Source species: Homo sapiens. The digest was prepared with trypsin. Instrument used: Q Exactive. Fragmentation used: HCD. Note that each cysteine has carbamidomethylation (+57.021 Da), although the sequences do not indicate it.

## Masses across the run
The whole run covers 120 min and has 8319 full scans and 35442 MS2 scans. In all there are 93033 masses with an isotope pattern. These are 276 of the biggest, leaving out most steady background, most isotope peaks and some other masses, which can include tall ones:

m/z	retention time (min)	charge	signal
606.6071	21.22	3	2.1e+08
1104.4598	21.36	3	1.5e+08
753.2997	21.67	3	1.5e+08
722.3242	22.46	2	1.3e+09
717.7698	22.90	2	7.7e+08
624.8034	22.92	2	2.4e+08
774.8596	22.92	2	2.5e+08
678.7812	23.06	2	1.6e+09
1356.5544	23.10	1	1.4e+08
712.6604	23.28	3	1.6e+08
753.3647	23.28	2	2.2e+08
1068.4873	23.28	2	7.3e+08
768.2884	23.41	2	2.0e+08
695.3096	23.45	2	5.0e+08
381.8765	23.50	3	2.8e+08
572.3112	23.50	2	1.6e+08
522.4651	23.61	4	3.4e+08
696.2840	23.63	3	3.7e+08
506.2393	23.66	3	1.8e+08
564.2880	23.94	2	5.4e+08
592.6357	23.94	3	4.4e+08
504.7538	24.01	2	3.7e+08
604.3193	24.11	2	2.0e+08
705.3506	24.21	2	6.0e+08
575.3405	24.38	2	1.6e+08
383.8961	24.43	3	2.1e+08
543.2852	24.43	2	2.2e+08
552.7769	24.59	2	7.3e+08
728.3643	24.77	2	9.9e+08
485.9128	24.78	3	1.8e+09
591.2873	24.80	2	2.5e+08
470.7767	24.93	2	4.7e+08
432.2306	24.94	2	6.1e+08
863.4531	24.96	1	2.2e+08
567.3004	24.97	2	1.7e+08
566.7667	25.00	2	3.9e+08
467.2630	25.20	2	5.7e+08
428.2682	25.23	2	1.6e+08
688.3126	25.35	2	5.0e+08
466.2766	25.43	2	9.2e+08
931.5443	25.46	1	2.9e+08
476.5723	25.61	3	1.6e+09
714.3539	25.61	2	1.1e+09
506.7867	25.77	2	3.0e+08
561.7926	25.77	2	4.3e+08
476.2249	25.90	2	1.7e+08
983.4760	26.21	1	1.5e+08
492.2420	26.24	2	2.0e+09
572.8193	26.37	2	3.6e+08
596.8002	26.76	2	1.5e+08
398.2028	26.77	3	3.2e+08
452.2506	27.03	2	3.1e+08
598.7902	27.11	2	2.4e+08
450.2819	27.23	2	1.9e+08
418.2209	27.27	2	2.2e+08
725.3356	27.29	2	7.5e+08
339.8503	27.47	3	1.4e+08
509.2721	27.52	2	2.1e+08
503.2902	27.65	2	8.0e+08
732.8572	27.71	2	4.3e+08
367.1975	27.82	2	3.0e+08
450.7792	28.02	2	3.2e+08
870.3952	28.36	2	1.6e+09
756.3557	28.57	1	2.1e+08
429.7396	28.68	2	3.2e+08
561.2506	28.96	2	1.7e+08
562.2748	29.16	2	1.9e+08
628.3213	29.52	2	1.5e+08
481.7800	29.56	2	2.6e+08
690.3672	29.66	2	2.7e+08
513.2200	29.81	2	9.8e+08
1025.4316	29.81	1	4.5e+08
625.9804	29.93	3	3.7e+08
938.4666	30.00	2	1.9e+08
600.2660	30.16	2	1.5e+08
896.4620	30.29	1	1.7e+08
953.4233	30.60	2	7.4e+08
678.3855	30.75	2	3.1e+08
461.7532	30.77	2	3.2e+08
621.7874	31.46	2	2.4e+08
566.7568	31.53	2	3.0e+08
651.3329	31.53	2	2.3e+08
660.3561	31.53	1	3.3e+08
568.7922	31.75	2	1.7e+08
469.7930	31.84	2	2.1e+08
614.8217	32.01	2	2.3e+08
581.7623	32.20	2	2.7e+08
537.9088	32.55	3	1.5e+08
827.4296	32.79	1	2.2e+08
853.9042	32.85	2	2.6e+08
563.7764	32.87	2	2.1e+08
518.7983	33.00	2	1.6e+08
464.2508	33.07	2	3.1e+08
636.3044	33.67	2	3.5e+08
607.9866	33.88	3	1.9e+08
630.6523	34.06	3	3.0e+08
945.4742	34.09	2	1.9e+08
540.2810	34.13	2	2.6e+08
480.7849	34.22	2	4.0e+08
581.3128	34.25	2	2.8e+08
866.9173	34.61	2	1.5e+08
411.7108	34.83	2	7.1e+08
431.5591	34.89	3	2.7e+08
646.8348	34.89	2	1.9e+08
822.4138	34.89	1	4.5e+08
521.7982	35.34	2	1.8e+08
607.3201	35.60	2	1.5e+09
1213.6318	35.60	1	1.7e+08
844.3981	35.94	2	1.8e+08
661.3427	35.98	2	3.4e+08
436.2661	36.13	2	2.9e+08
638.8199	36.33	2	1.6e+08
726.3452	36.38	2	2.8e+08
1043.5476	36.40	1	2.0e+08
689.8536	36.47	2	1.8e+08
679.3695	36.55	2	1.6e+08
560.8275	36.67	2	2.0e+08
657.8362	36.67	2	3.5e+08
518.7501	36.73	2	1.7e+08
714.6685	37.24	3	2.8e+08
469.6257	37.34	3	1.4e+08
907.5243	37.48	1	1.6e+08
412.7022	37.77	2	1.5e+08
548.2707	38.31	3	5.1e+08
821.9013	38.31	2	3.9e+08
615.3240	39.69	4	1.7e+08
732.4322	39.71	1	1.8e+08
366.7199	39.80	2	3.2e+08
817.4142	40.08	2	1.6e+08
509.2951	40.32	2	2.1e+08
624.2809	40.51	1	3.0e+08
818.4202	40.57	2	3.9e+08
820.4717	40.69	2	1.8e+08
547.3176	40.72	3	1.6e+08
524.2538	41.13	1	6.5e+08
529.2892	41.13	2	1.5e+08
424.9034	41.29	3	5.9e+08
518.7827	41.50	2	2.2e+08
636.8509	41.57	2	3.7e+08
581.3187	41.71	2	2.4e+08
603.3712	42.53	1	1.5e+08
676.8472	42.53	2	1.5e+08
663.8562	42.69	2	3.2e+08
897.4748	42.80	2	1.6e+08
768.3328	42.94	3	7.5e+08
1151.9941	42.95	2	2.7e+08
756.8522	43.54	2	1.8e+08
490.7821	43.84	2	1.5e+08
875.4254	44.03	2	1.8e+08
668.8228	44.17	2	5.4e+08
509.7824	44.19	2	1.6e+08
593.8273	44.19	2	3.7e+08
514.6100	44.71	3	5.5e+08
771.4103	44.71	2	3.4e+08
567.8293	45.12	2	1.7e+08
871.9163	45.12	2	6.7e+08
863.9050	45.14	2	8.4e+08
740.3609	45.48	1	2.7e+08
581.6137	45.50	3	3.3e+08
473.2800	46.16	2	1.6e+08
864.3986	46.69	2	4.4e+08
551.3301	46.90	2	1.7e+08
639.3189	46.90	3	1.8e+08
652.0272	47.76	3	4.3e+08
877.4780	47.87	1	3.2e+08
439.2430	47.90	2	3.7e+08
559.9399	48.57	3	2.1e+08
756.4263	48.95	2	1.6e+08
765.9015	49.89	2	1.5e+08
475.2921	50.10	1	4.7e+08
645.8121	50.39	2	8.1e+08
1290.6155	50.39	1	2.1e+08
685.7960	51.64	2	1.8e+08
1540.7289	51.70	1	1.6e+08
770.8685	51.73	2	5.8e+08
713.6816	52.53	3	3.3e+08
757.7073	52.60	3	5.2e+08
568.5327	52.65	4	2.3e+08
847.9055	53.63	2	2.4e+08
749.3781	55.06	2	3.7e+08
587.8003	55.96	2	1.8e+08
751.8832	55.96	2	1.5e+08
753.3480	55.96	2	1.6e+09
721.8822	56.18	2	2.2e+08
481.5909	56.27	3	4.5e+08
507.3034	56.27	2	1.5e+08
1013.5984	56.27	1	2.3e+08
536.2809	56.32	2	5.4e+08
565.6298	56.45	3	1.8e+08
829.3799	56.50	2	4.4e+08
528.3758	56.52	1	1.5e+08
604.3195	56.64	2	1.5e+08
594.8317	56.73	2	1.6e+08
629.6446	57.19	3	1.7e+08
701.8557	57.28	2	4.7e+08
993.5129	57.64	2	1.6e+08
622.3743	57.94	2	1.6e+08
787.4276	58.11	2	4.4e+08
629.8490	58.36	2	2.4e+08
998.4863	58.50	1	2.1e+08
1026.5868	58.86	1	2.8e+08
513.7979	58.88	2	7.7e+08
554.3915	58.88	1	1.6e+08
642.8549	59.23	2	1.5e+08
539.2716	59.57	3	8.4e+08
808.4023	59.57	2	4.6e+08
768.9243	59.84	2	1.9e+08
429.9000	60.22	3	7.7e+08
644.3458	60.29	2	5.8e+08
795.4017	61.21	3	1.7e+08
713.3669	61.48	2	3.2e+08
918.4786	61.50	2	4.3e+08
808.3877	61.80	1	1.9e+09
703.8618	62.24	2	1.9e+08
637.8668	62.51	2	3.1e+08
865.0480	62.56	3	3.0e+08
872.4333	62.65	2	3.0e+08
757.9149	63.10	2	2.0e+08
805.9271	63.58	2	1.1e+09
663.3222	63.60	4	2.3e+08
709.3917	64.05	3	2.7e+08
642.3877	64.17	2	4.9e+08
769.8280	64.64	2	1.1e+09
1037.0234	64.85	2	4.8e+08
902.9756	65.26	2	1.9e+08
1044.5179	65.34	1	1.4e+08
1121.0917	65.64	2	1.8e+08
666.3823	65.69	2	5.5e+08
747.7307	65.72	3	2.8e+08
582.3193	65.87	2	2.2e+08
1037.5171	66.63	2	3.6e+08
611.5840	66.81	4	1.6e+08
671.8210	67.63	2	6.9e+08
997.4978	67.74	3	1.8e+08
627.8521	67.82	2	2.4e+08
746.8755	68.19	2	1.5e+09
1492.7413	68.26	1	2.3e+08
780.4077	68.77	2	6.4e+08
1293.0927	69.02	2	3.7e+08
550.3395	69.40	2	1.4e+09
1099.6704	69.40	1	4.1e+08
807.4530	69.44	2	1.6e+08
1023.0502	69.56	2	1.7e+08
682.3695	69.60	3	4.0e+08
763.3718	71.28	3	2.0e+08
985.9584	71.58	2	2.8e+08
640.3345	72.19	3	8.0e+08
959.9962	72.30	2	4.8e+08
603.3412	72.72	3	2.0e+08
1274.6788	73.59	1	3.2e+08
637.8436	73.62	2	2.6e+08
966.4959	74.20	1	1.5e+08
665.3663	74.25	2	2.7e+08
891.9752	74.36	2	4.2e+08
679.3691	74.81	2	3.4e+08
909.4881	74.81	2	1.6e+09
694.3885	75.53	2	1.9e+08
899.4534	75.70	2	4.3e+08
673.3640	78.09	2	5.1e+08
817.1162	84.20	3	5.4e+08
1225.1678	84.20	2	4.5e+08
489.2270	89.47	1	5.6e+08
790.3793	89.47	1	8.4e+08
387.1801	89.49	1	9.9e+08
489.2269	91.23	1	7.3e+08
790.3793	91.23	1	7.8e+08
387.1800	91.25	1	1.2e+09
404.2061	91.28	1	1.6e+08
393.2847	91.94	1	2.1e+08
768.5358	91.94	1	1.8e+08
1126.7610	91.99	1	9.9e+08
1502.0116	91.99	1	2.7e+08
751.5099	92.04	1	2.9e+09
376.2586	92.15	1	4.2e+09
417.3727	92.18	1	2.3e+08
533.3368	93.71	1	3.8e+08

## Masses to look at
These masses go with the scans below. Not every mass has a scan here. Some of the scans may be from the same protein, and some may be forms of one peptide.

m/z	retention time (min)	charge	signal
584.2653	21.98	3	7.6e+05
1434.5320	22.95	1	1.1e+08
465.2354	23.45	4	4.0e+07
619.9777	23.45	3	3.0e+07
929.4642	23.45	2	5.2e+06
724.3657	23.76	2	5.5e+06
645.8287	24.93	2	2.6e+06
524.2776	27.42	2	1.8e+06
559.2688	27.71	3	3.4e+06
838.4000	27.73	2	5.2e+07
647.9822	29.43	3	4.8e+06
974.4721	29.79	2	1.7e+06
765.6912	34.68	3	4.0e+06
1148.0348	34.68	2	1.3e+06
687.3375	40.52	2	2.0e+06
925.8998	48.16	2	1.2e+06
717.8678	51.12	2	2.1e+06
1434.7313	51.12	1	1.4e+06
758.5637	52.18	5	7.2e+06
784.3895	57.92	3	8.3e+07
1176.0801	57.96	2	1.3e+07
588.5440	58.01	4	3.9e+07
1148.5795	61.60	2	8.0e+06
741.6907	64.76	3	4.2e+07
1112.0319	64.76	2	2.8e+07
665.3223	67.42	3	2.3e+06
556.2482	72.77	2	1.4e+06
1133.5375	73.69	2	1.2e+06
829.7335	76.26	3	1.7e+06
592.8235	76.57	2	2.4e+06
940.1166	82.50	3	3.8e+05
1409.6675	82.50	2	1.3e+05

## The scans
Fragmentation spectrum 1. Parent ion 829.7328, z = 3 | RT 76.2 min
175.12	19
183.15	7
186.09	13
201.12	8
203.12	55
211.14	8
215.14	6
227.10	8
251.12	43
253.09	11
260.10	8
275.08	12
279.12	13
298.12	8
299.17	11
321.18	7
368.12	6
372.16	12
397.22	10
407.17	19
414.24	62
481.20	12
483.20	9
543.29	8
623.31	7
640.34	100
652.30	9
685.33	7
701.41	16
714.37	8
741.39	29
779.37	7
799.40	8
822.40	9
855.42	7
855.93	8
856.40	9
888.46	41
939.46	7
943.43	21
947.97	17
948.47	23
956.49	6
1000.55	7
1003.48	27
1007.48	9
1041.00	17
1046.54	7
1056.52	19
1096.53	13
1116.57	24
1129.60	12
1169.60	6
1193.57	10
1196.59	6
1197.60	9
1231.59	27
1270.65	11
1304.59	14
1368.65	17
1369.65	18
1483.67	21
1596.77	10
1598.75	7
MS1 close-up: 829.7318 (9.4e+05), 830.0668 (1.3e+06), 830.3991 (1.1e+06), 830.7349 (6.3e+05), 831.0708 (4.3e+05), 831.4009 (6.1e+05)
Peak annotations: [(175.12, "y1 +R"), (414.24, "y4 +PAA"), (543.29, "y5 +E"), (640.34, "y6 +P"), (741.39, "y7 +T"), (888.46, "y8 +F"), (1003.48, "y9 +D"), (1116.57, "y10 +L"), (1231.59, "y11 +D"), (1368.65, "y12 +H"), (1483.67, "y13 +D"), (1596.77, "y14 +L"), (855.42, "y15²⁺ +L"), (947.97, "y17²⁺ +GQ"), (1041.00, "y18²⁺ +W"), (279.12, "b2 +FM"), (407.17, "b3 +Q"), (397.22, "y4-NH3"), (623.31, "y6-NH3"), (939.46, "y17-NH3²⁺"), (1096.53, "y19-NH3²⁺"), (251.12, "a2"), (186.09, "internal GQ"), (227.10, "internal PE"), (253.09, "internal DH"), (260.10, "internal MQ"), (299.17, "internal GQL"), (368.12, "internal DHD"), (372.16, "internal QWG"), (481.20, "internal LDHD"), (948.47, "y17²⁺ isotope"), (1369.65, "y12 isotope")]
Likeliest peptide: FMQWGQLLDHDLDFTPEPAAR
Confidence: confident
Protein: Myeloperoxidase (MPO, P05164)

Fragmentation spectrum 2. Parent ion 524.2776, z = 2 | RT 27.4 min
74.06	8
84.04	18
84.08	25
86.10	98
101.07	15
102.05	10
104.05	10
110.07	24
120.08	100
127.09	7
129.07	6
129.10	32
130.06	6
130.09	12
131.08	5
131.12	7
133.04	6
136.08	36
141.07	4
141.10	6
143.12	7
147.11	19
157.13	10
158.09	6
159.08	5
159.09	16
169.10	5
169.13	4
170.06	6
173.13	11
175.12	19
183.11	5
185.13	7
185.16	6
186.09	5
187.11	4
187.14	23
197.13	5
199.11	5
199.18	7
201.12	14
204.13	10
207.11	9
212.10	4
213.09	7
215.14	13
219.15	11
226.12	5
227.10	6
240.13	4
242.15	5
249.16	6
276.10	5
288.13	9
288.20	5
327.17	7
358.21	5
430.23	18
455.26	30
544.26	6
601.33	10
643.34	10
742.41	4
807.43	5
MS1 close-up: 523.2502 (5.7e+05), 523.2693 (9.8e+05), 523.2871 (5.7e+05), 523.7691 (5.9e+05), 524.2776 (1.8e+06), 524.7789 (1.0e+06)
Peak annotations: nothing assigned
Likeliest peptide: not identified

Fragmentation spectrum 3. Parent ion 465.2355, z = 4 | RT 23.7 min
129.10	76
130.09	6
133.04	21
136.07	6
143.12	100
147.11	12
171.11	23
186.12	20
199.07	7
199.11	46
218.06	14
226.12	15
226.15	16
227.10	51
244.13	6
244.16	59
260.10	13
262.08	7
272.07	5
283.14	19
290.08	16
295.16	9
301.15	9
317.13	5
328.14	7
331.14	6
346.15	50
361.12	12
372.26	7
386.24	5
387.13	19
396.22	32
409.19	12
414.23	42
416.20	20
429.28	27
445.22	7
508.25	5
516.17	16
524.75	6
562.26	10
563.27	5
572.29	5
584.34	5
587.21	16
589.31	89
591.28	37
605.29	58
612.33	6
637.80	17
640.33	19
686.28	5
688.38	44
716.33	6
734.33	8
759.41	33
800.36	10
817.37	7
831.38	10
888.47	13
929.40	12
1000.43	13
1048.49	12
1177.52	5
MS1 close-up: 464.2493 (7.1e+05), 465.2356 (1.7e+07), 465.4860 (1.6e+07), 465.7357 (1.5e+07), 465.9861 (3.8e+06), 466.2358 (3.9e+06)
Peak annotations: [(147.11, "y1 +K"), (244.16, "y2 +P"), (372.26, "y3 +K"), (429.28, "y4 +G"), (589.31, "y5 +C"), (295.16, "y5²⁺"), (688.38, "y6 +V"), (759.41, "y7 +A"), (1048.49, "y9 +CE"), (524.75, "y9²⁺"), (1177.52, "y10 +E"), (637.80, "y11²⁺ +P"), (563.27, "y15³⁺"), (171.11, "b2 +AV"), (584.34, "b6"), (129.10, "y1-H2O"), (130.09, "y1-NH3"), (226.15, "y2-H2O"), (143.12, "a2"), (301.15, "internal GDK"), (317.13, "internal VCG"), (331.14, "internal AVC"), (346.15, "internal CGK"), (361.12, "internal CEA"), (387.13, "internal PEC"), (414.23, "internal GDKL"), (445.22, "internal VCGK"), (516.17, "internal PECE"), (587.21, "internal PECEA"), (686.28, "internal PECEAV"), (133.04, "imm. C(cam)")]
Likeliest peptide: AVGDKLPECEAVCGKPK
Confidence: confident
Protein: Haptoglobin (HP, P00738) (or a close relative)

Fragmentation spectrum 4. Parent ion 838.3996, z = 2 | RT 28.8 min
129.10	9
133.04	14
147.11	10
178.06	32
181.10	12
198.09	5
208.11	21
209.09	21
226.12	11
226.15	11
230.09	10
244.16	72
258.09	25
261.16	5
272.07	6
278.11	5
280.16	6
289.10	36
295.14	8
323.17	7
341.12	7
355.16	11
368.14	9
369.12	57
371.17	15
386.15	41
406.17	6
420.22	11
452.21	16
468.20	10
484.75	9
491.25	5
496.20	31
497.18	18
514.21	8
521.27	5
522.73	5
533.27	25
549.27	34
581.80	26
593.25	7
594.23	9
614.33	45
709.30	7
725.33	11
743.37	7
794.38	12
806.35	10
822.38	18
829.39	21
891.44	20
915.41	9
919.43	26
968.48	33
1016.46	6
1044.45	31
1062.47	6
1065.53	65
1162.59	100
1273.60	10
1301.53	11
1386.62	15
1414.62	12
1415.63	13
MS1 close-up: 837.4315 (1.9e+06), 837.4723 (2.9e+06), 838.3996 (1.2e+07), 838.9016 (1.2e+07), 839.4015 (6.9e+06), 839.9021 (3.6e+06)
Peak annotations: [(147.11, "y1 +K"), (244.16, "y2 +P"), (614.33, "y5 +PCI"), (743.37, "y6 +E"), (968.48, "y8 +PQ"), (484.75, "y8²⁺"), (1065.53, "y9 +P"), (533.27, "y9²⁺"), (1162.59, "y10 +P"), (581.80, "y10²⁺"), (226.12, "b2 +QP"), (386.15, "b3 +C"), (514.21, "b4 +Q"), (1062.47, "b9"), (129.10, "y1-H2O"), (226.15, "y2-H2O"), (208.11, "b2-H2O"), (209.09, "b2-NH3"), (368.14, "b3-H2O"), (369.12, "b3-NH3"), (496.20, "b4-H2O"), (497.18, "b4-NH3"), (593.25, "b5-H2O"), (594.23, "b5-NH3"), (915.41, "b8-H2O"), (1044.45, "b9-H2O"), (1301.53, "b11-H2O"), (1414.62, "b12-H2O"), (829.39, "precursor-H2O²⁺"), (230.09, "internal PC-CO"), (258.09, "internal PC"), (289.10, "internal CQ"), (323.17, "internal QPP"), (355.16, "internal PQE"), (371.17, "internal PCI"), (420.22, "internal QPPP"), (452.21, "internal PPQE"), (709.30, "internal PPQEPC"), (725.33, "internal PQEPCI"), (133.04, "imm. C(cam)"), (1415.63, "b12-H2O isotope")]
Likeliest peptide: QPCQPPPQEPCIPK
Confidence: confident
Protein: Cornifin-B (SPRR1B, P22528) (or a close relative)

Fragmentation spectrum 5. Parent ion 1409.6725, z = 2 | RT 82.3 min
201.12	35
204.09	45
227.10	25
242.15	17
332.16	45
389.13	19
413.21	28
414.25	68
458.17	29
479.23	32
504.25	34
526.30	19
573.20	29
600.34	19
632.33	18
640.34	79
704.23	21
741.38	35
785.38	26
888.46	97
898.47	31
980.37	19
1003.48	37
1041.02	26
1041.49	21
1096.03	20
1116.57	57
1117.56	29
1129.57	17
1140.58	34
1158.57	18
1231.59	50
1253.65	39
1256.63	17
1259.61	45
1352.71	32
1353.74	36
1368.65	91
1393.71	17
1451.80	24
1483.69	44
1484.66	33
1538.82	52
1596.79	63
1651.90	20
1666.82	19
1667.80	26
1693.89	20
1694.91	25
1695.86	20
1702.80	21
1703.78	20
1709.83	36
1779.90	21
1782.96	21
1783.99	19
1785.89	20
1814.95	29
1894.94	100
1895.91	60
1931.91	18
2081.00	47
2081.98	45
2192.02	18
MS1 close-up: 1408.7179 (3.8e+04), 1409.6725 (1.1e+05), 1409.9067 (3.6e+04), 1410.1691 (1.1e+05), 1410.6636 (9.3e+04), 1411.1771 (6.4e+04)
Relative to scan 1, the neutral mass is about 331.15 Da heavier. Recurring here: that scan's y8, y9, y10, y11, y12, y13, y14 and y18²⁺.
Peak annotations: [(414.25, "y4"), (640.34, "y6 +PE"), (741.38, "y7 +T"), (888.46, "y8 +F"), (1003.48, "y9 +D"), (1116.57, "y10 +L"), (1231.59, "y11 +D"), (1368.65, "y12 +H"), (1483.69, "y13 +D"), (1596.79, "y14 +L"), (1709.83, "y15 +L"), (1894.94, "y17 +GQ"), (2081.00, "y18 +W"), (1041.02, "y18²⁺"), (201.12, "b2 +SL"), (332.16, "b3 +M"), (479.23, "b4 +F"), (1702.80, "b14"), (2192.02, "y19-NH3"), (1096.03, "y19-H2O²⁺"), (785.38, "b13-H2O²⁺"), (227.10, "internal PE"), (242.15, "internal QL")]
Likeliest peptide: SLMFMQWGQLLDHDLDFTPEPAAR
Confidence: confident
Protein: Myeloperoxidase (MPO, P05164)

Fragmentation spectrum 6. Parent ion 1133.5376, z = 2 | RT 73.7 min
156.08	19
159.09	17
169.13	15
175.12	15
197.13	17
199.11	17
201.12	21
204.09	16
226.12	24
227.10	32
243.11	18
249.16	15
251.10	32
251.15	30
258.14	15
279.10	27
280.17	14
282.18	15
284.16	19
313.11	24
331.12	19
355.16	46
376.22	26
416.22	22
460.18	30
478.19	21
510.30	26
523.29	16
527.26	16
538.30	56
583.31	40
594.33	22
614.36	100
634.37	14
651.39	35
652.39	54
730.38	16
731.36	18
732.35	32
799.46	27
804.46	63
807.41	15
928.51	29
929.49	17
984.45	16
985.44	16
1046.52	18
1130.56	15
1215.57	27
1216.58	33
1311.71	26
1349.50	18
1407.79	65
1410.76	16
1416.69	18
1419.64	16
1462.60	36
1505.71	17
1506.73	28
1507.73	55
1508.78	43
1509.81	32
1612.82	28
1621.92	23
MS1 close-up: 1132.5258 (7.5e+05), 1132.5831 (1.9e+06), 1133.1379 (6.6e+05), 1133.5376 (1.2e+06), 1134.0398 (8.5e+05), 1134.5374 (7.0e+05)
Peak annotations: [(376.22, "y3 +TQK"), (523.29, "y4 +F"), (594.33, "y5 +A"), (804.46, "y7 +PL"), (1311.71, "y12"), (1410.76, "y13 +V"), (331.12, "b3 +[+43.0058]-GET"), (478.19, "b4 +F"), (1349.50, "b12"), (1462.60, "b13 +L"), (258.14, "y2-NH3"), (313.11, "b3-H2O"), (460.18, "b4-H2O")]
Likeliest peptide: [+43.0058]-GETFSCMVGHEALPLAFTQK
Confidence: unlikely
Protein: Immunoglobulin alpha-2 heavy chain (P0DOX2) (or a close relative), if the peptide is right

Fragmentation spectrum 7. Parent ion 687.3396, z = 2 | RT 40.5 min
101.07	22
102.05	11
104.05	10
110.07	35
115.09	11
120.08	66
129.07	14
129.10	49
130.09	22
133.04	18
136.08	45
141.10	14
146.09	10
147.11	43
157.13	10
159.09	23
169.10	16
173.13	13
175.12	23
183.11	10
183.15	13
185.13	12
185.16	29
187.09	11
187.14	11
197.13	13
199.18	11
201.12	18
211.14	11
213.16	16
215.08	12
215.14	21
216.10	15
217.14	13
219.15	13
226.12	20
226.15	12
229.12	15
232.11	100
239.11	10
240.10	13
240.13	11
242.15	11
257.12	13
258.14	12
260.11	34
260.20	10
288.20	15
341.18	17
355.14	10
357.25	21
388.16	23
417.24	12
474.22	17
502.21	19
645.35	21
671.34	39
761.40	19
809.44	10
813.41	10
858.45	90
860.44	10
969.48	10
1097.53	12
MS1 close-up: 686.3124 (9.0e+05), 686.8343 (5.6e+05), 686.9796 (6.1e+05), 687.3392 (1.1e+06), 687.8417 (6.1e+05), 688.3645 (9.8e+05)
Peak annotations: [(147.11, "y1 +K"), (260.20, "y2 +L"), (357.25, "y3 +P"), (761.40, "y6 +PCF"), (858.45, "y7 +P"), (260.11, "b2 +CV"), (388.16, "b3 +Q"), (129.10, "y1-H2O"), (130.09, "y1-NH3"), (969.48, "y8-NH3"), (133.04, "a1"), (232.11, "a2"), (355.14, "internal PPC"), (502.21, "internal PPCF"), (101.07, "imm. Q"), (120.08, "imm. F")]
Likeliest peptide: CVQQPPCFPLK
Confidence: confident
Protein: Myeloperoxidase (MPO, P05164)

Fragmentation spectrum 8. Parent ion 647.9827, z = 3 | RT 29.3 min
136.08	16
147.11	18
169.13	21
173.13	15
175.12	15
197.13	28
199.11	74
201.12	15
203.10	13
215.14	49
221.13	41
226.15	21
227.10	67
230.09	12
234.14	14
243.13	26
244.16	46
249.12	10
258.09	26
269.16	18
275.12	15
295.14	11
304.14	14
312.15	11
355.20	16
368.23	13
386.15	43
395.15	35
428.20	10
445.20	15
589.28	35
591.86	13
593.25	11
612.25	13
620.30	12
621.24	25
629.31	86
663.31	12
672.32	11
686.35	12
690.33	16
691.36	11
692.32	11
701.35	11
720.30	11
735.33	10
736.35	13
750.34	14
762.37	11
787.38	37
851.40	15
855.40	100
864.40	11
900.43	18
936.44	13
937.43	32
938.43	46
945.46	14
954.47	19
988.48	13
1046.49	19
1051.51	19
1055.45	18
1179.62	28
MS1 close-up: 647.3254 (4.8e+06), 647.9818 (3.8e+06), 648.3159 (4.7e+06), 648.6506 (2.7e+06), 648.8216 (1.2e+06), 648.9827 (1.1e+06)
Peak annotations: [(147.11, "y1 +K"), (244.16, "y2 +P"), (629.31, "y5 +PCQ"), (855.40, "y7 +PE"), (428.20, "y7²⁺"), (954.47, "y8 +V"), (1179.62, "y10 +PK"), (787.38, "y13²⁺ +PCH"), (900.43, "y15²⁺ +PE"), (226.15, "y2-H2O"), (355.20, "y3-NH3"), (386.15, "internal PCQ"), (395.15, "internal PCH"), (620.30, "internal PCHPK")]
Likeliest peptide: [+43.0058]-VPEPCHPKVPEPCQPK
Confidence: unlikely
Protein: Cornifin-B (SPRR1B, P22528) (or a close relative), if the peptide is right

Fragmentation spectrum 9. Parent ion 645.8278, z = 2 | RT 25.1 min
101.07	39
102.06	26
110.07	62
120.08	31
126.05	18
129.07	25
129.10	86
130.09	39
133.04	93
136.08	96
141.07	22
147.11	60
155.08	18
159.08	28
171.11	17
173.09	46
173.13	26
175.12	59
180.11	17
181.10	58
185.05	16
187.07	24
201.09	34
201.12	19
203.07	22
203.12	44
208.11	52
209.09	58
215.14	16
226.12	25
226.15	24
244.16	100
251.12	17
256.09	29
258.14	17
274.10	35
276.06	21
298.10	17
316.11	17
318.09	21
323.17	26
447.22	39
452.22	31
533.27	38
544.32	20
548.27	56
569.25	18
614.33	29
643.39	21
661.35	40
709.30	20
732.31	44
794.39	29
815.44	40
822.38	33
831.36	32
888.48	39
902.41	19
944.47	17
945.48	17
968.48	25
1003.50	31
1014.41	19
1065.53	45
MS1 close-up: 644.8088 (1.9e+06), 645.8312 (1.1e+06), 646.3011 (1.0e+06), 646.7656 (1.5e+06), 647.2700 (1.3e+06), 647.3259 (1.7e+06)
Compared with scan 4, the neutral mass is about 385.14 Da lighter. Recurring here: that scan's b2, y1, y2, y5, y8, y9 and y9²⁺.
Peak annotations: [(147.11, "y1 +K"), (244.16, "y2 +P"), (614.33, "y5 +PCI"), (968.48, "y8 +PQE"), (1065.53, "y9 +P"), (533.27, "y9²⁺"), (226.12, "b2 +QP"), (323.17, "b3 +P"), (129.10, "y1-H2O"), (130.09, "y1-NH3"), (226.15, "y2-H2O"), (208.11, "b2-H2O"), (209.09, "b2-NH3"), (101.07, "a1"), (452.22, "internal PPQE"), (709.30, "internal PPQEPC"), (102.06, "imm. E"), (133.04, "imm. C(cam)")]
Likeliest peptide: QPPPQEPCIPK
Confidence: confident
Protein: Cornifin-B (SPRR1B, P22528) (or a close relative)

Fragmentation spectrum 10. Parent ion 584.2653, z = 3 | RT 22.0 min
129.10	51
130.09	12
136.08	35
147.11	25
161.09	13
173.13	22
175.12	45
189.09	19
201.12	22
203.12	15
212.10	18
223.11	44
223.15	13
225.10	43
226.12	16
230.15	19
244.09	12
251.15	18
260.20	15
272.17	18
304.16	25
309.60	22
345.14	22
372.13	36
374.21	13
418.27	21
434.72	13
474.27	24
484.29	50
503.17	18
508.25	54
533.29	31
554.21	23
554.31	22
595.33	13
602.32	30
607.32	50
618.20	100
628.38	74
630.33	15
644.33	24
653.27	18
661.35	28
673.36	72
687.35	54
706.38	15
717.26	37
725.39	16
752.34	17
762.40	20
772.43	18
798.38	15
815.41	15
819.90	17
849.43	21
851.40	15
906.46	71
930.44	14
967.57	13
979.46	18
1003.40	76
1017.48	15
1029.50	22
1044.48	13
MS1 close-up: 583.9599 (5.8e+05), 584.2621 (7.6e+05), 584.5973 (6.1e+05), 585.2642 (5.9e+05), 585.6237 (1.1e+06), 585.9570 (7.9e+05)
Peak annotations: [(147.11, "y1 +K"), (260.20, "y2 +I"), (418.27, "y4 +SA"), (533.29, "y5 +D"), (661.35, "y6 +Q"), (762.40, "y7 +T"), (849.43, "y8 +S"), (906.46, "y9 +G"), (225.10, "b2 +SH"), (372.13, "b3 +M[+15.9949]"), (503.17, "b4 +M"), (618.20, "b5 +D"), (309.60, "b5²⁺"), (717.26, "b6 +V"), (129.10, "y1-H2O"), (130.09, "y1-NH3"), (201.12, "y4-NH3²⁺"), (644.33, "y6-NH3"), (1017.48, "y10-NH3"), (345.14, "internal TQD")]
Likeliest peptide: SHM[+15.9949]MDVQGSTQDSAIK
Confidence: probable
Protein: Protein disulfide-isomerase A4 (PDIA4, P13667)

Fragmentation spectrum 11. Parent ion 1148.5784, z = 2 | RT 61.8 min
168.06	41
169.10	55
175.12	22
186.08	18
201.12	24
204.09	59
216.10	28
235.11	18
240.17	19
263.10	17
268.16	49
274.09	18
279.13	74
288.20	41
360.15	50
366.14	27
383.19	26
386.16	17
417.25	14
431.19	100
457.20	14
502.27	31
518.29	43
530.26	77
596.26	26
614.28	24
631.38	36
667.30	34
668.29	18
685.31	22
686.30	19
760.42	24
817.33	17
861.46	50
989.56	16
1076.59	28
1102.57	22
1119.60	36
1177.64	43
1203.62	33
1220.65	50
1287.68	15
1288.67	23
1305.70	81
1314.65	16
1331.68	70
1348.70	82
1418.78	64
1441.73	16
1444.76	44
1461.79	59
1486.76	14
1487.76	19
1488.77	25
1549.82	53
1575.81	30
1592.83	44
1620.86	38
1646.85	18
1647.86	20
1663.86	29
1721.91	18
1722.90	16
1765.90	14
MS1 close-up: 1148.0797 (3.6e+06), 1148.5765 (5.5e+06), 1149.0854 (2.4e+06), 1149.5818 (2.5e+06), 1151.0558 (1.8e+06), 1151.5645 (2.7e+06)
Peak annotations: nothing assigned
Likeliest peptide: unassigned

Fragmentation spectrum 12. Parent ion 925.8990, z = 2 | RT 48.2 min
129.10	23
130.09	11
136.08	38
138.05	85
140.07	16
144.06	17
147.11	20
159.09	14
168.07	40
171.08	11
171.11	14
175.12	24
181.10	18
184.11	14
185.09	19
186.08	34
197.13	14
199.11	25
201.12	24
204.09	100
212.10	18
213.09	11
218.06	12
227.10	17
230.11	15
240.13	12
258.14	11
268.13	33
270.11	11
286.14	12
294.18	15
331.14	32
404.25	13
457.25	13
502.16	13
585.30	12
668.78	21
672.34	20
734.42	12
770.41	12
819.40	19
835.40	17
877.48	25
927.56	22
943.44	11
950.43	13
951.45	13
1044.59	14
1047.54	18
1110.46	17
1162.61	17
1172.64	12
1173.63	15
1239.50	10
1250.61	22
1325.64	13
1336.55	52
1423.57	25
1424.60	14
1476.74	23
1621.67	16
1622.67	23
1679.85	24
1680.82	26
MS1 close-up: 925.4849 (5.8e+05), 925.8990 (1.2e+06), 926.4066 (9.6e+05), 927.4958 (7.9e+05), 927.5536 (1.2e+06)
Peak annotations: [(147.11, "y1 +K"), (294.18, "y2 +F"), (457.25, "y3 +Y"), (585.30, "y4 +Q"), (672.34, "y5 +S"), (835.40, "y6 +Y"), (950.43, "y7 +D"), (1110.46, "y8 +C"), (1239.50, "y9 +E"), (1336.55, "y10 +P"), (668.78, "y10²⁺"), (1423.57, "y11 +S"), (1621.67, "y13 +PT"), (230.11, "b2 +QT"), (129.10, "y1-H2O"), (130.09, "y1-NH3"), (212.10, "b2-H2O"), (213.09, "b2-NH3"), (268.13, "internal PTS-H2O"), (286.14, "internal PTS"), (502.16, "internal PECD"), (136.08, "imm. Y"), (1622.67, "y13 isotope")]
Likeliest peptide: QTPTSPECDYSQYFK
Confidence: confident
Protein: Keratin, type I cytoskeletal 15 (KRT15, P19012) (or a close relative), a common contaminant

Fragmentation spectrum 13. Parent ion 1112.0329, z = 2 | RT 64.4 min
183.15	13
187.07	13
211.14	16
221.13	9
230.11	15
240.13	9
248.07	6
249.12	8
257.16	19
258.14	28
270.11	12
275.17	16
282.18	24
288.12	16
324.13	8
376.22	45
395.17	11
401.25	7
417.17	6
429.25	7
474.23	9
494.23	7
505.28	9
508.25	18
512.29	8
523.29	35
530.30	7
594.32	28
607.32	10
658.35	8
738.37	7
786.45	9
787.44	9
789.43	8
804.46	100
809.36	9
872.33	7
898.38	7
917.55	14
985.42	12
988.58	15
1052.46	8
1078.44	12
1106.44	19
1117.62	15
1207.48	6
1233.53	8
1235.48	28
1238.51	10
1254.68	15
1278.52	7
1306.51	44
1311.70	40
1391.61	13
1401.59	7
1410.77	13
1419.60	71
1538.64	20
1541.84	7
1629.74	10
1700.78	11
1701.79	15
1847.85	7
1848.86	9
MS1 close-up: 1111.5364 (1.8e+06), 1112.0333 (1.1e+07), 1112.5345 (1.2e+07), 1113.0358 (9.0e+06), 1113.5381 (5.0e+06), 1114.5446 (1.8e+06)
Peak annotations: [(275.17, "y2 +QK"), (376.22, "y3 +T"), (523.29, "y4 +F"), (594.32, "y5 +A"), (804.46, "y7 +PL"), (917.55, "y8 +L"), (988.58, "y9 +A"), (1117.62, "y10 +E"), (1254.68, "y11 +H"), (1311.70, "y12 +G"), (1410.77, "y13 +V"), (187.07, "b2 +GE"), (288.12, "b3 +T"), (1106.44, "b10"), (1235.48, "b11 +E"), (1306.51, "b12 +A"), (1419.60, "b13 +L"), (1629.74, "b15 +PL"), (1700.78, "b16 +A"), (1847.85, "b17 +F"), (257.16, "y2-H2O"), (258.14, "y2-NH3"), (505.28, "y4-H2O"), (786.45, "y7-H2O"), (270.11, "b3-H2O"), (417.17, "b4-H2O"), (1401.59, "b13-H2O"), (1078.44, "a10"), (1207.48, "a11"), (1278.52, "a12"), (1391.61, "a13"), (183.15, "internal LP-CO"), (211.14, "internal LP"), (221.13, "internal TF-CO"), (230.11, "internal TQ"), (248.07, "internal SC"), (249.12, "internal TF"), (282.18, "internal ALP"), (324.13, "internal GHE"), (395.17, "internal GHEA"), (429.25, "internal PLAF"), (530.30, "internal PLAFT"), (658.35, "internal PLAFTQ"), (1701.79, "b16 isotope"), (1848.86, "b17 isotope")]
Likeliest peptide: GETFSCMVGHEALPLAFTQK
Confidence: confident
Protein: Immunoglobulin alpha-2 heavy chain (P0DOX2) (or a close relative)

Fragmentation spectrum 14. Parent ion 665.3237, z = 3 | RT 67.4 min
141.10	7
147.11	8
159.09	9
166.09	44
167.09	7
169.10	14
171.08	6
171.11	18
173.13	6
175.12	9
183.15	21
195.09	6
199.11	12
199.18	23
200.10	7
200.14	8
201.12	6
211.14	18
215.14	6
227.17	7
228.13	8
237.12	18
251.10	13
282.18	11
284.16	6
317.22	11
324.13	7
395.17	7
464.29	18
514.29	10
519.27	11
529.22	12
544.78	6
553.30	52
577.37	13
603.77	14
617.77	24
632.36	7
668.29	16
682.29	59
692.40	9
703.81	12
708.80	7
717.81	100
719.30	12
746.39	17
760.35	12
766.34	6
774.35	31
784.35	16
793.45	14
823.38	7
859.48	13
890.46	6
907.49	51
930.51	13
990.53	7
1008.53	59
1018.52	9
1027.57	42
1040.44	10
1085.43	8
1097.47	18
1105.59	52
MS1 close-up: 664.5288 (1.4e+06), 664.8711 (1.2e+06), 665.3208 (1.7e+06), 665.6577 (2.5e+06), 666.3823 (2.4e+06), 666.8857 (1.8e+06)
Peak annotations: [(166.09, "y1 +F"), (237.12, "y2 +A"), (1040.44, "b9"), (1097.47, "b10 +G"), (617.77, "b11²⁺ +H"), (682.29, "b12²⁺ +E"), (717.81, "b13²⁺ +A"), (774.35, "b14²⁺ +L"), (169.10, "b2-NH3"), (708.80, "b13-H2O²⁺"), (282.18, "internal ALP"), (324.13, "internal GHE"), (395.17, "internal GHEA")]
Likeliest peptide: KGETFSCMVGHEALPLAF
Confidence: probable
Protein: Immunoglobulin alpha-2 heavy chain (P0DOX2) (or a close relative)

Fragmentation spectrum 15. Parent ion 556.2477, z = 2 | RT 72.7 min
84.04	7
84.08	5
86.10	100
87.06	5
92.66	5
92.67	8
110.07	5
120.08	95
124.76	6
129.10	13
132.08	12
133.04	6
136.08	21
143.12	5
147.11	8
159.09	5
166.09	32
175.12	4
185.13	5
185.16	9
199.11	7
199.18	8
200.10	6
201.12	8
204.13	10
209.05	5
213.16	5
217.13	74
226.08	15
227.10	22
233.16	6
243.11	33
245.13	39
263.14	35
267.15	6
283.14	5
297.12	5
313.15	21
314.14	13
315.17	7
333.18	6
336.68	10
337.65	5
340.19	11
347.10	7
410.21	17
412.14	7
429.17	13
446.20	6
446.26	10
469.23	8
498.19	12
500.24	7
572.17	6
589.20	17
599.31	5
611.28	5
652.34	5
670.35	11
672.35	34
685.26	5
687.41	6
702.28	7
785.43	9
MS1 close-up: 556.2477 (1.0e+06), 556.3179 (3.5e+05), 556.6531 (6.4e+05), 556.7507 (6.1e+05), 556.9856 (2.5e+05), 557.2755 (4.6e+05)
Peak annotations: [(166.09, "y1 +F"), (313.15, "y2 +F"), (410.21, "y3 +P"), (243.11, "b2 +NQ"), (314.14, "b3 +A"), (429.17, "b4 +D"), (589.20, "b5 +C"), (702.28, "b6 +I"), (226.08, "b2-NH3"), (297.12, "b3-NH3"), (412.14, "b4-NH3"), (572.17, "b5-NH3"), (685.26, "b6-NH3"), (87.06, "a1"), (200.10, "internal QA"), (217.13, "internal PF-CO"), (245.13, "internal PF"), (347.10, "internal ADC"), (84.04, "imm. Q-NH3"), (86.10, "imm. L/I"), (120.08, "imm. F"), (133.04, "imm. C(cam)")]
Likeliest peptide: NQADCIPFF
Confidence: confident
Protein: Myeloperoxidase (MPO, P05164)

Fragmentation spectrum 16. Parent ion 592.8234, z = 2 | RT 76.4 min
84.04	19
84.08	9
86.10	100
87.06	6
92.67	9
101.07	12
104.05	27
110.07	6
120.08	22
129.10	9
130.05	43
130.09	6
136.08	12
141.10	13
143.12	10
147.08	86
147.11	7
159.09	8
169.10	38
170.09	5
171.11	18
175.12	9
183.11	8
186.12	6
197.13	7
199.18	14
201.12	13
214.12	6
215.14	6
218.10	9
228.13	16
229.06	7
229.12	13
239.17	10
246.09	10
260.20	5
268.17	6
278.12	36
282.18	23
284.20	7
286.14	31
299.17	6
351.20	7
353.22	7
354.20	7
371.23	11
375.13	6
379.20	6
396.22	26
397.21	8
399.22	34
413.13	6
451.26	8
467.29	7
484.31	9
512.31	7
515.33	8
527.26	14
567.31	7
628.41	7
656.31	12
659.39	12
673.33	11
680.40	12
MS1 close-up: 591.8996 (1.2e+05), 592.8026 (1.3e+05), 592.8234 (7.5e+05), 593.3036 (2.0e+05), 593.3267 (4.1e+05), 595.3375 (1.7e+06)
Peak annotations: [(147.08, "y1 +Q"), (278.12, "y2 +M"), (673.33, "y6"), (171.11, "b2 +IG"), (284.20, "b3 +L"), (399.22, "b4 +D"), (512.31, "b5 +L"), (680.40, "b7 +PA"), (130.05, "y1-NH3"), (375.13, "y3-NH3"), (656.31, "y6-NH3"), (143.12, "a2"), (371.23, "a4"), (484.31, "a5"), (141.10, "internal PA-CO"), (169.10, "internal PA"), (201.12, "internal LD-CO"), (218.10, "internal NM-CO"), (228.13, "internal LN"), (229.12, "internal LD"), (246.09, "internal NM"), (282.18, "internal LPA"), (286.14, "internal GLD"), (299.17, "internal ALN"), (396.22, "internal PALN"), (527.26, "internal PALNM"), (84.04, "imm. Q-NH3"), (86.10, "imm. L/I"), (87.06, "imm. N"), (101.07, "imm. Q"), (104.05, "imm. M")]
Likeliest peptide: IGLDLPALNMQ
Confidence: confident
Protein: Myeloperoxidase (MPO, P05164)

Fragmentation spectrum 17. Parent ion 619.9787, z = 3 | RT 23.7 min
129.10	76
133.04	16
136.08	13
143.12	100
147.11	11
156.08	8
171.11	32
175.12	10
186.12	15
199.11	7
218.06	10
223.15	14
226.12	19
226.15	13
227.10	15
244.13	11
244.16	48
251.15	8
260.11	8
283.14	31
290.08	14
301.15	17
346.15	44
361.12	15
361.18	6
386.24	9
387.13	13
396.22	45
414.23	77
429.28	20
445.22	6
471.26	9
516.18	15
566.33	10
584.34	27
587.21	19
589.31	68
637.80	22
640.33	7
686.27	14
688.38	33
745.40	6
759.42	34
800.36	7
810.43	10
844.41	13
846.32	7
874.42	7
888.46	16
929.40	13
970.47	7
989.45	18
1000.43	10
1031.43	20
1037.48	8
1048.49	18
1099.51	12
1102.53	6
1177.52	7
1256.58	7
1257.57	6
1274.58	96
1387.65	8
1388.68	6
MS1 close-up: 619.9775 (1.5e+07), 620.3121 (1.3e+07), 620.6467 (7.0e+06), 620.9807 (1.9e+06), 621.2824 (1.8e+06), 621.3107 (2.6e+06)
Same neutral mass as scan 3, in a different charge state and at about the same time. The peaks in common include that scan's y2, y4, y5, y6, y7, y9, y10 and y11²⁺.
Peak annotations: [(147.11, "y1 +K"), (244.16, "y2 +P"), (429.28, "y4 +GK"), (589.31, "y5 +C"), (688.38, "y6 +V"), (759.42, "y7 +A"), (888.46, "y8 +E"), (1048.49, "y9 +C"), (1177.52, "y10 +E"), (1274.58, "y11 +P"), (637.80, "y11²⁺"), (1387.65, "y12 +L"), (844.41, "y15²⁺ +GDK"), (171.11, "b2 +AV"), (471.26, "b5 +GDK"), (584.34, "b6 +L"), (810.43, "b8 +PE"), (970.47, "b9 +C"), (1099.51, "b10 +E"), (129.10, "y1-H2O"), (226.15, "y2-H2O"), (1256.58, "y11-H2O"), (1257.57, "y11-NH3"), (566.33, "b6-H2O"), (143.12, "a2"), (186.12, "internal GK"), (199.11, "internal PE-CO"), (218.06, "internal CG"), (227.10, "internal PE"), (244.13, "internal DK"), (260.11, "internal VC"), (290.08, "internal EC"), (301.15, "internal GDK"), (346.15, "internal CGK"), (361.12, "internal CEA"), (387.13, "internal PEC"), (414.23, "internal GDKL"), (445.22, "internal VCGK"), (516.18, "internal PECE"), (587.21, "internal PECEA"), (686.27, "internal PECEAV"), (133.04, "imm. C(cam)")]
Likeliest peptide: AVGDKLPECEAVCGKPK
Confidence: confident
Protein: Haptoglobin (HP, P00738) (or a close relative)

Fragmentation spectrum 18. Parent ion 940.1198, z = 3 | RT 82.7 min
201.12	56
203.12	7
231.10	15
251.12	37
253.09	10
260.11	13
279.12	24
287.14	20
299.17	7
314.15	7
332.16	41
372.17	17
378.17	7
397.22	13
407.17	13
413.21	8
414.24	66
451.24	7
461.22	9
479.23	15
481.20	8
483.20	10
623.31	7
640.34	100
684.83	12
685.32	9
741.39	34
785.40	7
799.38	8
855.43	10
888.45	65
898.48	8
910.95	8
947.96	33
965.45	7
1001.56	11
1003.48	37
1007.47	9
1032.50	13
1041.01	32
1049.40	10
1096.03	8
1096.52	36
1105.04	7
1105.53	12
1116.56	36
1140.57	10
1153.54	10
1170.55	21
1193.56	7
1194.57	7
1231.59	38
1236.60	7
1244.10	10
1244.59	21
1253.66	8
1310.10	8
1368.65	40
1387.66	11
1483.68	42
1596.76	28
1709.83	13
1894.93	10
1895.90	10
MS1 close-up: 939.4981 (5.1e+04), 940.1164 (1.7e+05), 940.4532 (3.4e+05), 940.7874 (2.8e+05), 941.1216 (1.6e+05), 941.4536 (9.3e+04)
The same neutral mass as scan 5, at another charge and at about the same time. Shared peaks include scan 5's y10, y11, y12, y13, y14, y15, y17 and y18²⁺.
Peak annotations: [(414.24, "y4"), (640.34, "y6 +PE"), (741.39, "y7 +T"), (888.45, "y8 +F"), (1003.48, "y9 +D"), (1116.56, "y10 +L"), (1231.59, "y11 +D"), (1368.65, "y12 +H"), (684.83, "y12²⁺"), (1483.68, "y13 +D"), (1596.76, "y14 +L"), (1709.83, "y15 +L"), (855.43, "y15²⁺"), (1894.93, "y17 +GQ"), (947.96, "y17²⁺"), (1041.01, "y18²⁺ +W"), (1105.04, "y19²⁺ +Q"), (1170.55, "y20²⁺ +M"), (1244.10, "y21²⁺ +F"), (201.12, "b2 +SL"), (332.16, "b3 +M"), (479.23, "b4 +F"), (397.22, "y4-NH3"), (623.31, "y6-NH3"), (910.95, "y16-NH3²⁺"), (1032.50, "y18-NH3²⁺"), (1096.03, "y19-H2O²⁺"), (1096.52, "y19-NH3²⁺"), (314.15, "b3-H2O"), (461.22, "b4-H2O"), (451.24, "a4"), (251.12, "internal MF-CO"), (253.09, "internal DH"), (260.11, "internal MQ"), (279.12, "internal MF"), (299.17, "internal GQL"), (372.17, "internal QWG"), (407.17, "internal FMQ"), (481.20, "internal LDHD"), (1105.53, "y19²⁺ isotope"), (1244.59, "y21²⁺ isotope")]
Likeliest peptide: SLMFMQWGQLLDHDLDFTPEPAAR
Confidence: confident
Protein: Myeloperoxidase (MPO, P05164)

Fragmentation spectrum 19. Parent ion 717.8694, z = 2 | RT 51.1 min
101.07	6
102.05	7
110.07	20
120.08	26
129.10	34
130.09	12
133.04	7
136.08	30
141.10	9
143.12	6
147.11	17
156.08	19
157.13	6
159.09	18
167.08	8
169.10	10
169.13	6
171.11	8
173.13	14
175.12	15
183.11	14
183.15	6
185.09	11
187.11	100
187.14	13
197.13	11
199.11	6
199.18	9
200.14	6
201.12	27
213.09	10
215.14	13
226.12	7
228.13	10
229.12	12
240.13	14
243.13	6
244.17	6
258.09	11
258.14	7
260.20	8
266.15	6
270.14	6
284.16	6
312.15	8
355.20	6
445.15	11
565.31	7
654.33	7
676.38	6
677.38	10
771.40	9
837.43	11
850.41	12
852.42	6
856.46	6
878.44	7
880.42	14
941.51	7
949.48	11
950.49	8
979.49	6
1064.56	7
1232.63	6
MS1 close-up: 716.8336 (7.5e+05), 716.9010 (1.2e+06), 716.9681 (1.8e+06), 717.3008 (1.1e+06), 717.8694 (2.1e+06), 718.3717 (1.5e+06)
Peak annotations: [(187.11, "y2 +PA"), (258.14, "y3 +A"), (355.20, "y4 +P"), (197.13, "b2 +VP"), (880.42, "b8"), (979.49, "b9 +V"), (169.10, "y2-H2O"), (240.13, "y3-H2O"), (169.13, "a2"), (852.42, "a8"), (102.05, "imm. E"), (133.04, "imm. C(cam)")]
Likeliest peptide: VPEPCPSIVTPAPA
Confidence: probable
Protein: Cornifin-B (SPRR1B, P22528)

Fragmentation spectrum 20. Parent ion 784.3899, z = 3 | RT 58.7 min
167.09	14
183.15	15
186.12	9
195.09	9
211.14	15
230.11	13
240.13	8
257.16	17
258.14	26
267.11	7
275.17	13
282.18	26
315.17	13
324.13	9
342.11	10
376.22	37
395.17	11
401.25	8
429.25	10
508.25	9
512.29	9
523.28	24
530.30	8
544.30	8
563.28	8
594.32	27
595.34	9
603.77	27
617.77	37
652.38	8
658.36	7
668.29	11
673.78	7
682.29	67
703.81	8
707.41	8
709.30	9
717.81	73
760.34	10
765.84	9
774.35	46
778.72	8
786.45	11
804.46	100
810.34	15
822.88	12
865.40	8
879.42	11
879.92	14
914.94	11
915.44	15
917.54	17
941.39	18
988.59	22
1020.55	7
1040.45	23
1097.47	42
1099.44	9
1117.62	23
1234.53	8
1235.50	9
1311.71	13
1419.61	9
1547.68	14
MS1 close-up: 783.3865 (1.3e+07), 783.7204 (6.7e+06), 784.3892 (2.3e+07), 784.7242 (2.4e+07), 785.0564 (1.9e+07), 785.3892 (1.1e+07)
Relative to scan 13, this peptide measures about 128.10 Da heavier. The peaks in common include that scan's y3, y4, y5, y7, y8, y9, y10 and y12. Shifted by that mass: scan 13's b2 to 315.17 (b3 here), b10 to 1234.53 (b11 here), b13 to 1547.68 (b14 here).
Peak annotations: [(275.17, "y2 +QK"), (376.22, "y3 +T"), (523.28, "y4 +F"), (594.32, "y5 +A"), (707.41, "y6 +L"), (804.46, "y7 +P"), (917.54, "y8 +L"), (988.59, "y9 +A"), (1117.62, "y10 +E"), (1311.71, "y12 +GH"), (186.12, "b2 +KG"), (315.17, "b3 +E"), (563.28, "b5 +TF"), (810.34, "b7 +SC"), (941.39, "b8 +M"), (1040.45, "b9 +V"), (1097.47, "b10 +G"), (1234.53, "b11 +H"), (617.77, "b11²⁺"), (682.29, "b12²⁺ +E"), (717.81, "b13²⁺ +A"), (1547.68, "b14 +L"), (774.35, "b14²⁺"), (822.88, "b15²⁺ +P"), (879.42, "b16²⁺ +L"), (914.94, "b17²⁺ +A"), (257.16, "y2-H2O"), (258.14, "y2-NH3"), (786.45, "y7-H2O"), (673.78, "b12-NH3²⁺"), (709.30, "b13-NH3²⁺"), (765.84, "b14-NH3²⁺"), (778.72, "precursor-NH3³⁺"), (167.09, "internal GH-CO"), (183.15, "internal LP-CO"), (195.09, "internal GH"), (211.14, "internal LP"), (230.11, "internal TQ"), (267.11, "internal HE"), (282.18, "internal ALP"), (324.13, "internal GHE"), (395.17, "internal GHEA"), (429.25, "internal PLAF"), (530.30, "internal PLAFT"), (658.36, "internal PLAFTQ"), (879.92, "b16²⁺ isotope"), (915.44, "b17²⁺ isotope")]
Likeliest peptide: KGETFSCMVGHEALPLAFTQK
Confidence: confident
Protein: Immunoglobulin alpha-2 heavy chain (P0DOX2) (or a close relative)

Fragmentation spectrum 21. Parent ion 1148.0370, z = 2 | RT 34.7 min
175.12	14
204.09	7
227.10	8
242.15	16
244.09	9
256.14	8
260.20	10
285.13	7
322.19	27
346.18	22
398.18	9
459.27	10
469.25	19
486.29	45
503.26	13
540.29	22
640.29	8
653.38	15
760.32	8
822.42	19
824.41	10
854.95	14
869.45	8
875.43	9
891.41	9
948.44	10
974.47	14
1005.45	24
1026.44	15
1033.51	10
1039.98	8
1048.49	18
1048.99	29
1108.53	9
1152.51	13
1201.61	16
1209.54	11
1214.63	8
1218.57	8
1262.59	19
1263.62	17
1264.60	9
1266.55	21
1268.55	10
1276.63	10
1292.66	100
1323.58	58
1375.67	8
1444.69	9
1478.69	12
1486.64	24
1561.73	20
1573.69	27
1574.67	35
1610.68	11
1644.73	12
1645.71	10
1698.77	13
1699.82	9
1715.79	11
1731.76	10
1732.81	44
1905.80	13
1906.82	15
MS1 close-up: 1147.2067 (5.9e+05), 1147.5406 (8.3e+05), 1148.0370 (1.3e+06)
Peak annotations: [(260.20, "y2 +LK"), (486.29, "y4 +PE"), (1375.67, "y12"), (1561.73, "y14 +GE"), (1698.77, "y15 +H"), (1048.49, "y18²⁺ +PWN"), (1906.82, "b17"), (1039.98, "y18-NH3²⁺"), (1048.99, "y18²⁺ isotope")]
Likeliest peptide: AQPWNHGETFTCTAAHPELK
Confidence: probable
Protein: Immunoglobulin alpha-2 heavy chain (P0DOX2) (or a close relative)

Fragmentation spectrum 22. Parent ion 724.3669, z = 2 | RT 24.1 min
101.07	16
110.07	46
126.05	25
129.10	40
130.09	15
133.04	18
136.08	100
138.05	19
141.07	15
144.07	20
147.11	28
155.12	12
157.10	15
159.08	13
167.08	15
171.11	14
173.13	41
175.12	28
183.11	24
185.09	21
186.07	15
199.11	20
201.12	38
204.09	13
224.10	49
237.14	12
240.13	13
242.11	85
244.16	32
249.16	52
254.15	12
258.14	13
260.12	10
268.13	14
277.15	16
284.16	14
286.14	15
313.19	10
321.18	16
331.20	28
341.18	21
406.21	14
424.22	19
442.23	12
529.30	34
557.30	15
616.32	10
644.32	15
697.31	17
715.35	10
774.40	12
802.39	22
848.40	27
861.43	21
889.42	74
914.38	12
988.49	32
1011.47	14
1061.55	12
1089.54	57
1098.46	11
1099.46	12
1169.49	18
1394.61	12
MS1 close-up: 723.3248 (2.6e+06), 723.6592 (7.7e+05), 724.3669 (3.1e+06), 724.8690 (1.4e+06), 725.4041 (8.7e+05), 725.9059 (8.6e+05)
Peak annotations: [(147.11, "y1 +K"), (244.16, "y2 +P"), (331.20, "y3 +S"), (529.30, "y5 +PT"), (644.32, "y6 +S[+27.9949]"), (802.39, "y8 +SA"), (889.42, "y9 +S"), (988.49, "y10 +V"), (1089.54, "y11 +T"), (159.08, "b2 +GT"), (260.12, "b3 +T"), (129.10, "y1-H2O"), (130.09, "y1-NH3"), (313.19, "y3-H2O"), (141.07, "b2-H2O"), (242.11, "b3-H2O"), (341.18, "b4-H2O"), (442.23, "b5-H2O"), (268.13, "internal PTS-H2O"), (286.14, "internal PTS")]
Likeliest peptide: GTTVTVSSAS[+27.9949]PTSPK
Confidence: likely
Also possible: GTTVTVSSASPT[+27.9949]SPK [unlikely]
Protein: Immunoglobulin alpha-2 heavy chain (P0DOX2)

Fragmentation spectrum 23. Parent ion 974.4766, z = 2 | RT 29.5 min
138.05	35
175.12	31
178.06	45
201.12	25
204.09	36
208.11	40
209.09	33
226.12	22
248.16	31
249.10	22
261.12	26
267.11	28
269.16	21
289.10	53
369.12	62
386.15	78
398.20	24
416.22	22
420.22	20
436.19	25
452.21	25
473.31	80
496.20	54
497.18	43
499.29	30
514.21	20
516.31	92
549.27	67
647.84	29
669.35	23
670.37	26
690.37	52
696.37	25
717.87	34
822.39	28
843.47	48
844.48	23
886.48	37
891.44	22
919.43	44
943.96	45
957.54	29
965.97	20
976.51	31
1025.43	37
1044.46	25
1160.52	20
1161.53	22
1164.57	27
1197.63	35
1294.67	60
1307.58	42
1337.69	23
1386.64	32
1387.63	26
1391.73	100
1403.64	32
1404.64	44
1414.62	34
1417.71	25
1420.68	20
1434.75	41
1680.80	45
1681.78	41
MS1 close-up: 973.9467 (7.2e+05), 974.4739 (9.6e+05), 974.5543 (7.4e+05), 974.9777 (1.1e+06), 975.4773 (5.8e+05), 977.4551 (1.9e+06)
Peak annotations: [(248.16, "y2 +TK"), (516.31, "y4 +PK[+43.0058]"), (886.48, "y7 +PCI"), (1337.69, "y11"), (669.35, "y11²⁺"), (1434.75, "y12 +P"), (717.87, "y12²⁺"), (226.12, "b2 +QP"), (386.15, "b3 +C"), (514.21, "b4 +Q"), (499.29, "y4-NH3"), (1417.71, "y12-NH3"), (208.11, "b2-H2O"), (209.09, "b2-NH3"), (369.12, "b3-NH3"), (496.20, "b4-H2O"), (497.18, "b4-NH3"), (1044.46, "b9-H2O"), (1414.62, "b12-H2O"), (965.97, "precursor-NH3²⁺"), (420.22, "internal QPPP"), (452.21, "internal PPQE")]
Likeliest peptide: QPCQPPPQEPCIPK[+43.0058]TK
Confidence: possible
Protein: Cornifin-B (SPRR1B, P22528) (or a close relative), if the peptide is right

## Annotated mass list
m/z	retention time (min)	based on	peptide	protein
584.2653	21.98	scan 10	SHM[+15.9949]MDVQGSTQDSAIK	PDIA4
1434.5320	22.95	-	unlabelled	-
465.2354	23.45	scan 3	AVGDKLPECEAVCGKPK	HP (or a close relative)
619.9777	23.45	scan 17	AVGDKLPECEAVCGKPK	HP (or a close relative)
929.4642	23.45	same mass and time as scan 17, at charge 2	AVGDKLPECEAVCGKPK	HP (or a close relative)
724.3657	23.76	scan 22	GTTVTVSSAS[+27.9949]PTSPK (site uncertain)	Immunoglobulin alpha-2 heavy chain (P0DOX2)
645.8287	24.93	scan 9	QPPPQEPCIPK	SPRR1B (or a close relative)
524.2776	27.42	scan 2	unlabelled	-
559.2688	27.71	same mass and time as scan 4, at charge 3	QPCQPPPQEPCIPK	SPRR1B (or a close relative)
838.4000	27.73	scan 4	QPCQPPPQEPCIPK	SPRR1B (or a close relative)
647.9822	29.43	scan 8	[+43.0058]-VPEPCHPKVPEPCQPK (only a guess)	SPRR1B (or a close relative), if the peptide is right
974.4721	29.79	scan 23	QPCQPPPQEPCIPK[+43.0058]TK (only a guess)	SPRR1B (or a close relative), if the peptide is right
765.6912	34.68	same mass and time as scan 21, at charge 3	AQPWNHGETFTCTAAHPELK	Immunoglobulin alpha-2 heavy chain (P0DOX2) (or a close relative)
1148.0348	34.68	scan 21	AQPWNHGETFTCTAAHPELK	Immunoglobulin alpha-2 heavy chain (P0DOX2) (or a close relative)
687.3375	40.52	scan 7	CVQQPPCFPLK	MPO
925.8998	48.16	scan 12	QTPTSPECDYSQYFK	KRT15 (or a close relative), a contaminant
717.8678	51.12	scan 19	VPEPCPSIVTPAPA	SPRR1B
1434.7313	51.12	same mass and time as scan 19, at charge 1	VPEPCPSIVTPAPA	SPRR1B
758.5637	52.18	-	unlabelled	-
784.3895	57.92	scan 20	KGETFSCMVGHEALPLAFTQK	Immunoglobulin alpha-2 heavy chain (P0DOX2) (or a close relative)
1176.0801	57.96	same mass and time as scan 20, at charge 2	KGETFSCMVGHEALPLAFTQK	Immunoglobulin alpha-2 heavy chain (P0DOX2) (or a close relative)
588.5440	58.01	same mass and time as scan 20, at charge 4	KGETFSCMVGHEALPLAFTQK	Immunoglobulin alpha-2 heavy chain (P0DOX2) (or a close relative)
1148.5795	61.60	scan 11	unlabelled	-
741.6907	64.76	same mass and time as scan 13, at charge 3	GETFSCMVGHEALPLAFTQK	Immunoglobulin alpha-2 heavy chain (P0DOX2) (or a close relative)
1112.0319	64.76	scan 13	GETFSCMVGHEALPLAFTQK	Immunoglobulin alpha-2 heavy chain (P0DOX2) (or a close relative)
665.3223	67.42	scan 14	KGETFSCMVGHEALPLAF	Immunoglobulin alpha-2 heavy chain (P0DOX2) (or a close relative)
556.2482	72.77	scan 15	NQADCIPFF	MPO
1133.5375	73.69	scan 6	[+43.0058]-GETFSCMVGHEALPLAFTQK (only a guess)	Immunoglobulin alpha-2 heavy chain (P0DOX2) (or a close relative), if the peptide is right
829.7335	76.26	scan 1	FMQWGQLLDHDLDFTPEPAAR	MPO
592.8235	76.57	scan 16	IGLDLPALNMQ	MPO
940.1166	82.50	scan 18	SLMFMQWGQLLDHDLDFTPEPAAR	MPO
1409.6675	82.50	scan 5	SLMFMQWGQLLDHDLDFTPEPAAR	MPO

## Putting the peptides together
- Scans 1, 5, 7, 15, 16 and 18: 5 peptides of Myeloperoxidase (MPO, P05164). These scans cover residues 249-272, 285-295, 305-313 and 579-589 of its 745 residues.
- Scans 4, 9 and 19: 3 peptides of Cornifin-B (SPRR1B, P22528). These scans cover residues 23-36 and 69-82 of its 89 residues. 2 of the peptides could also come from a close relative. Scans 8 and 23 may belong here too.
- Scans 13, 14, 20, 21 and 22: 5 peptides of Immunoglobulin alpha-2 heavy chain (P0DOX2). These scans cover residues 108-122, 295-314 and 409-429 of its 455 residues. 4 of the peptides could also come from a close relative. Scan 6 may belong here too.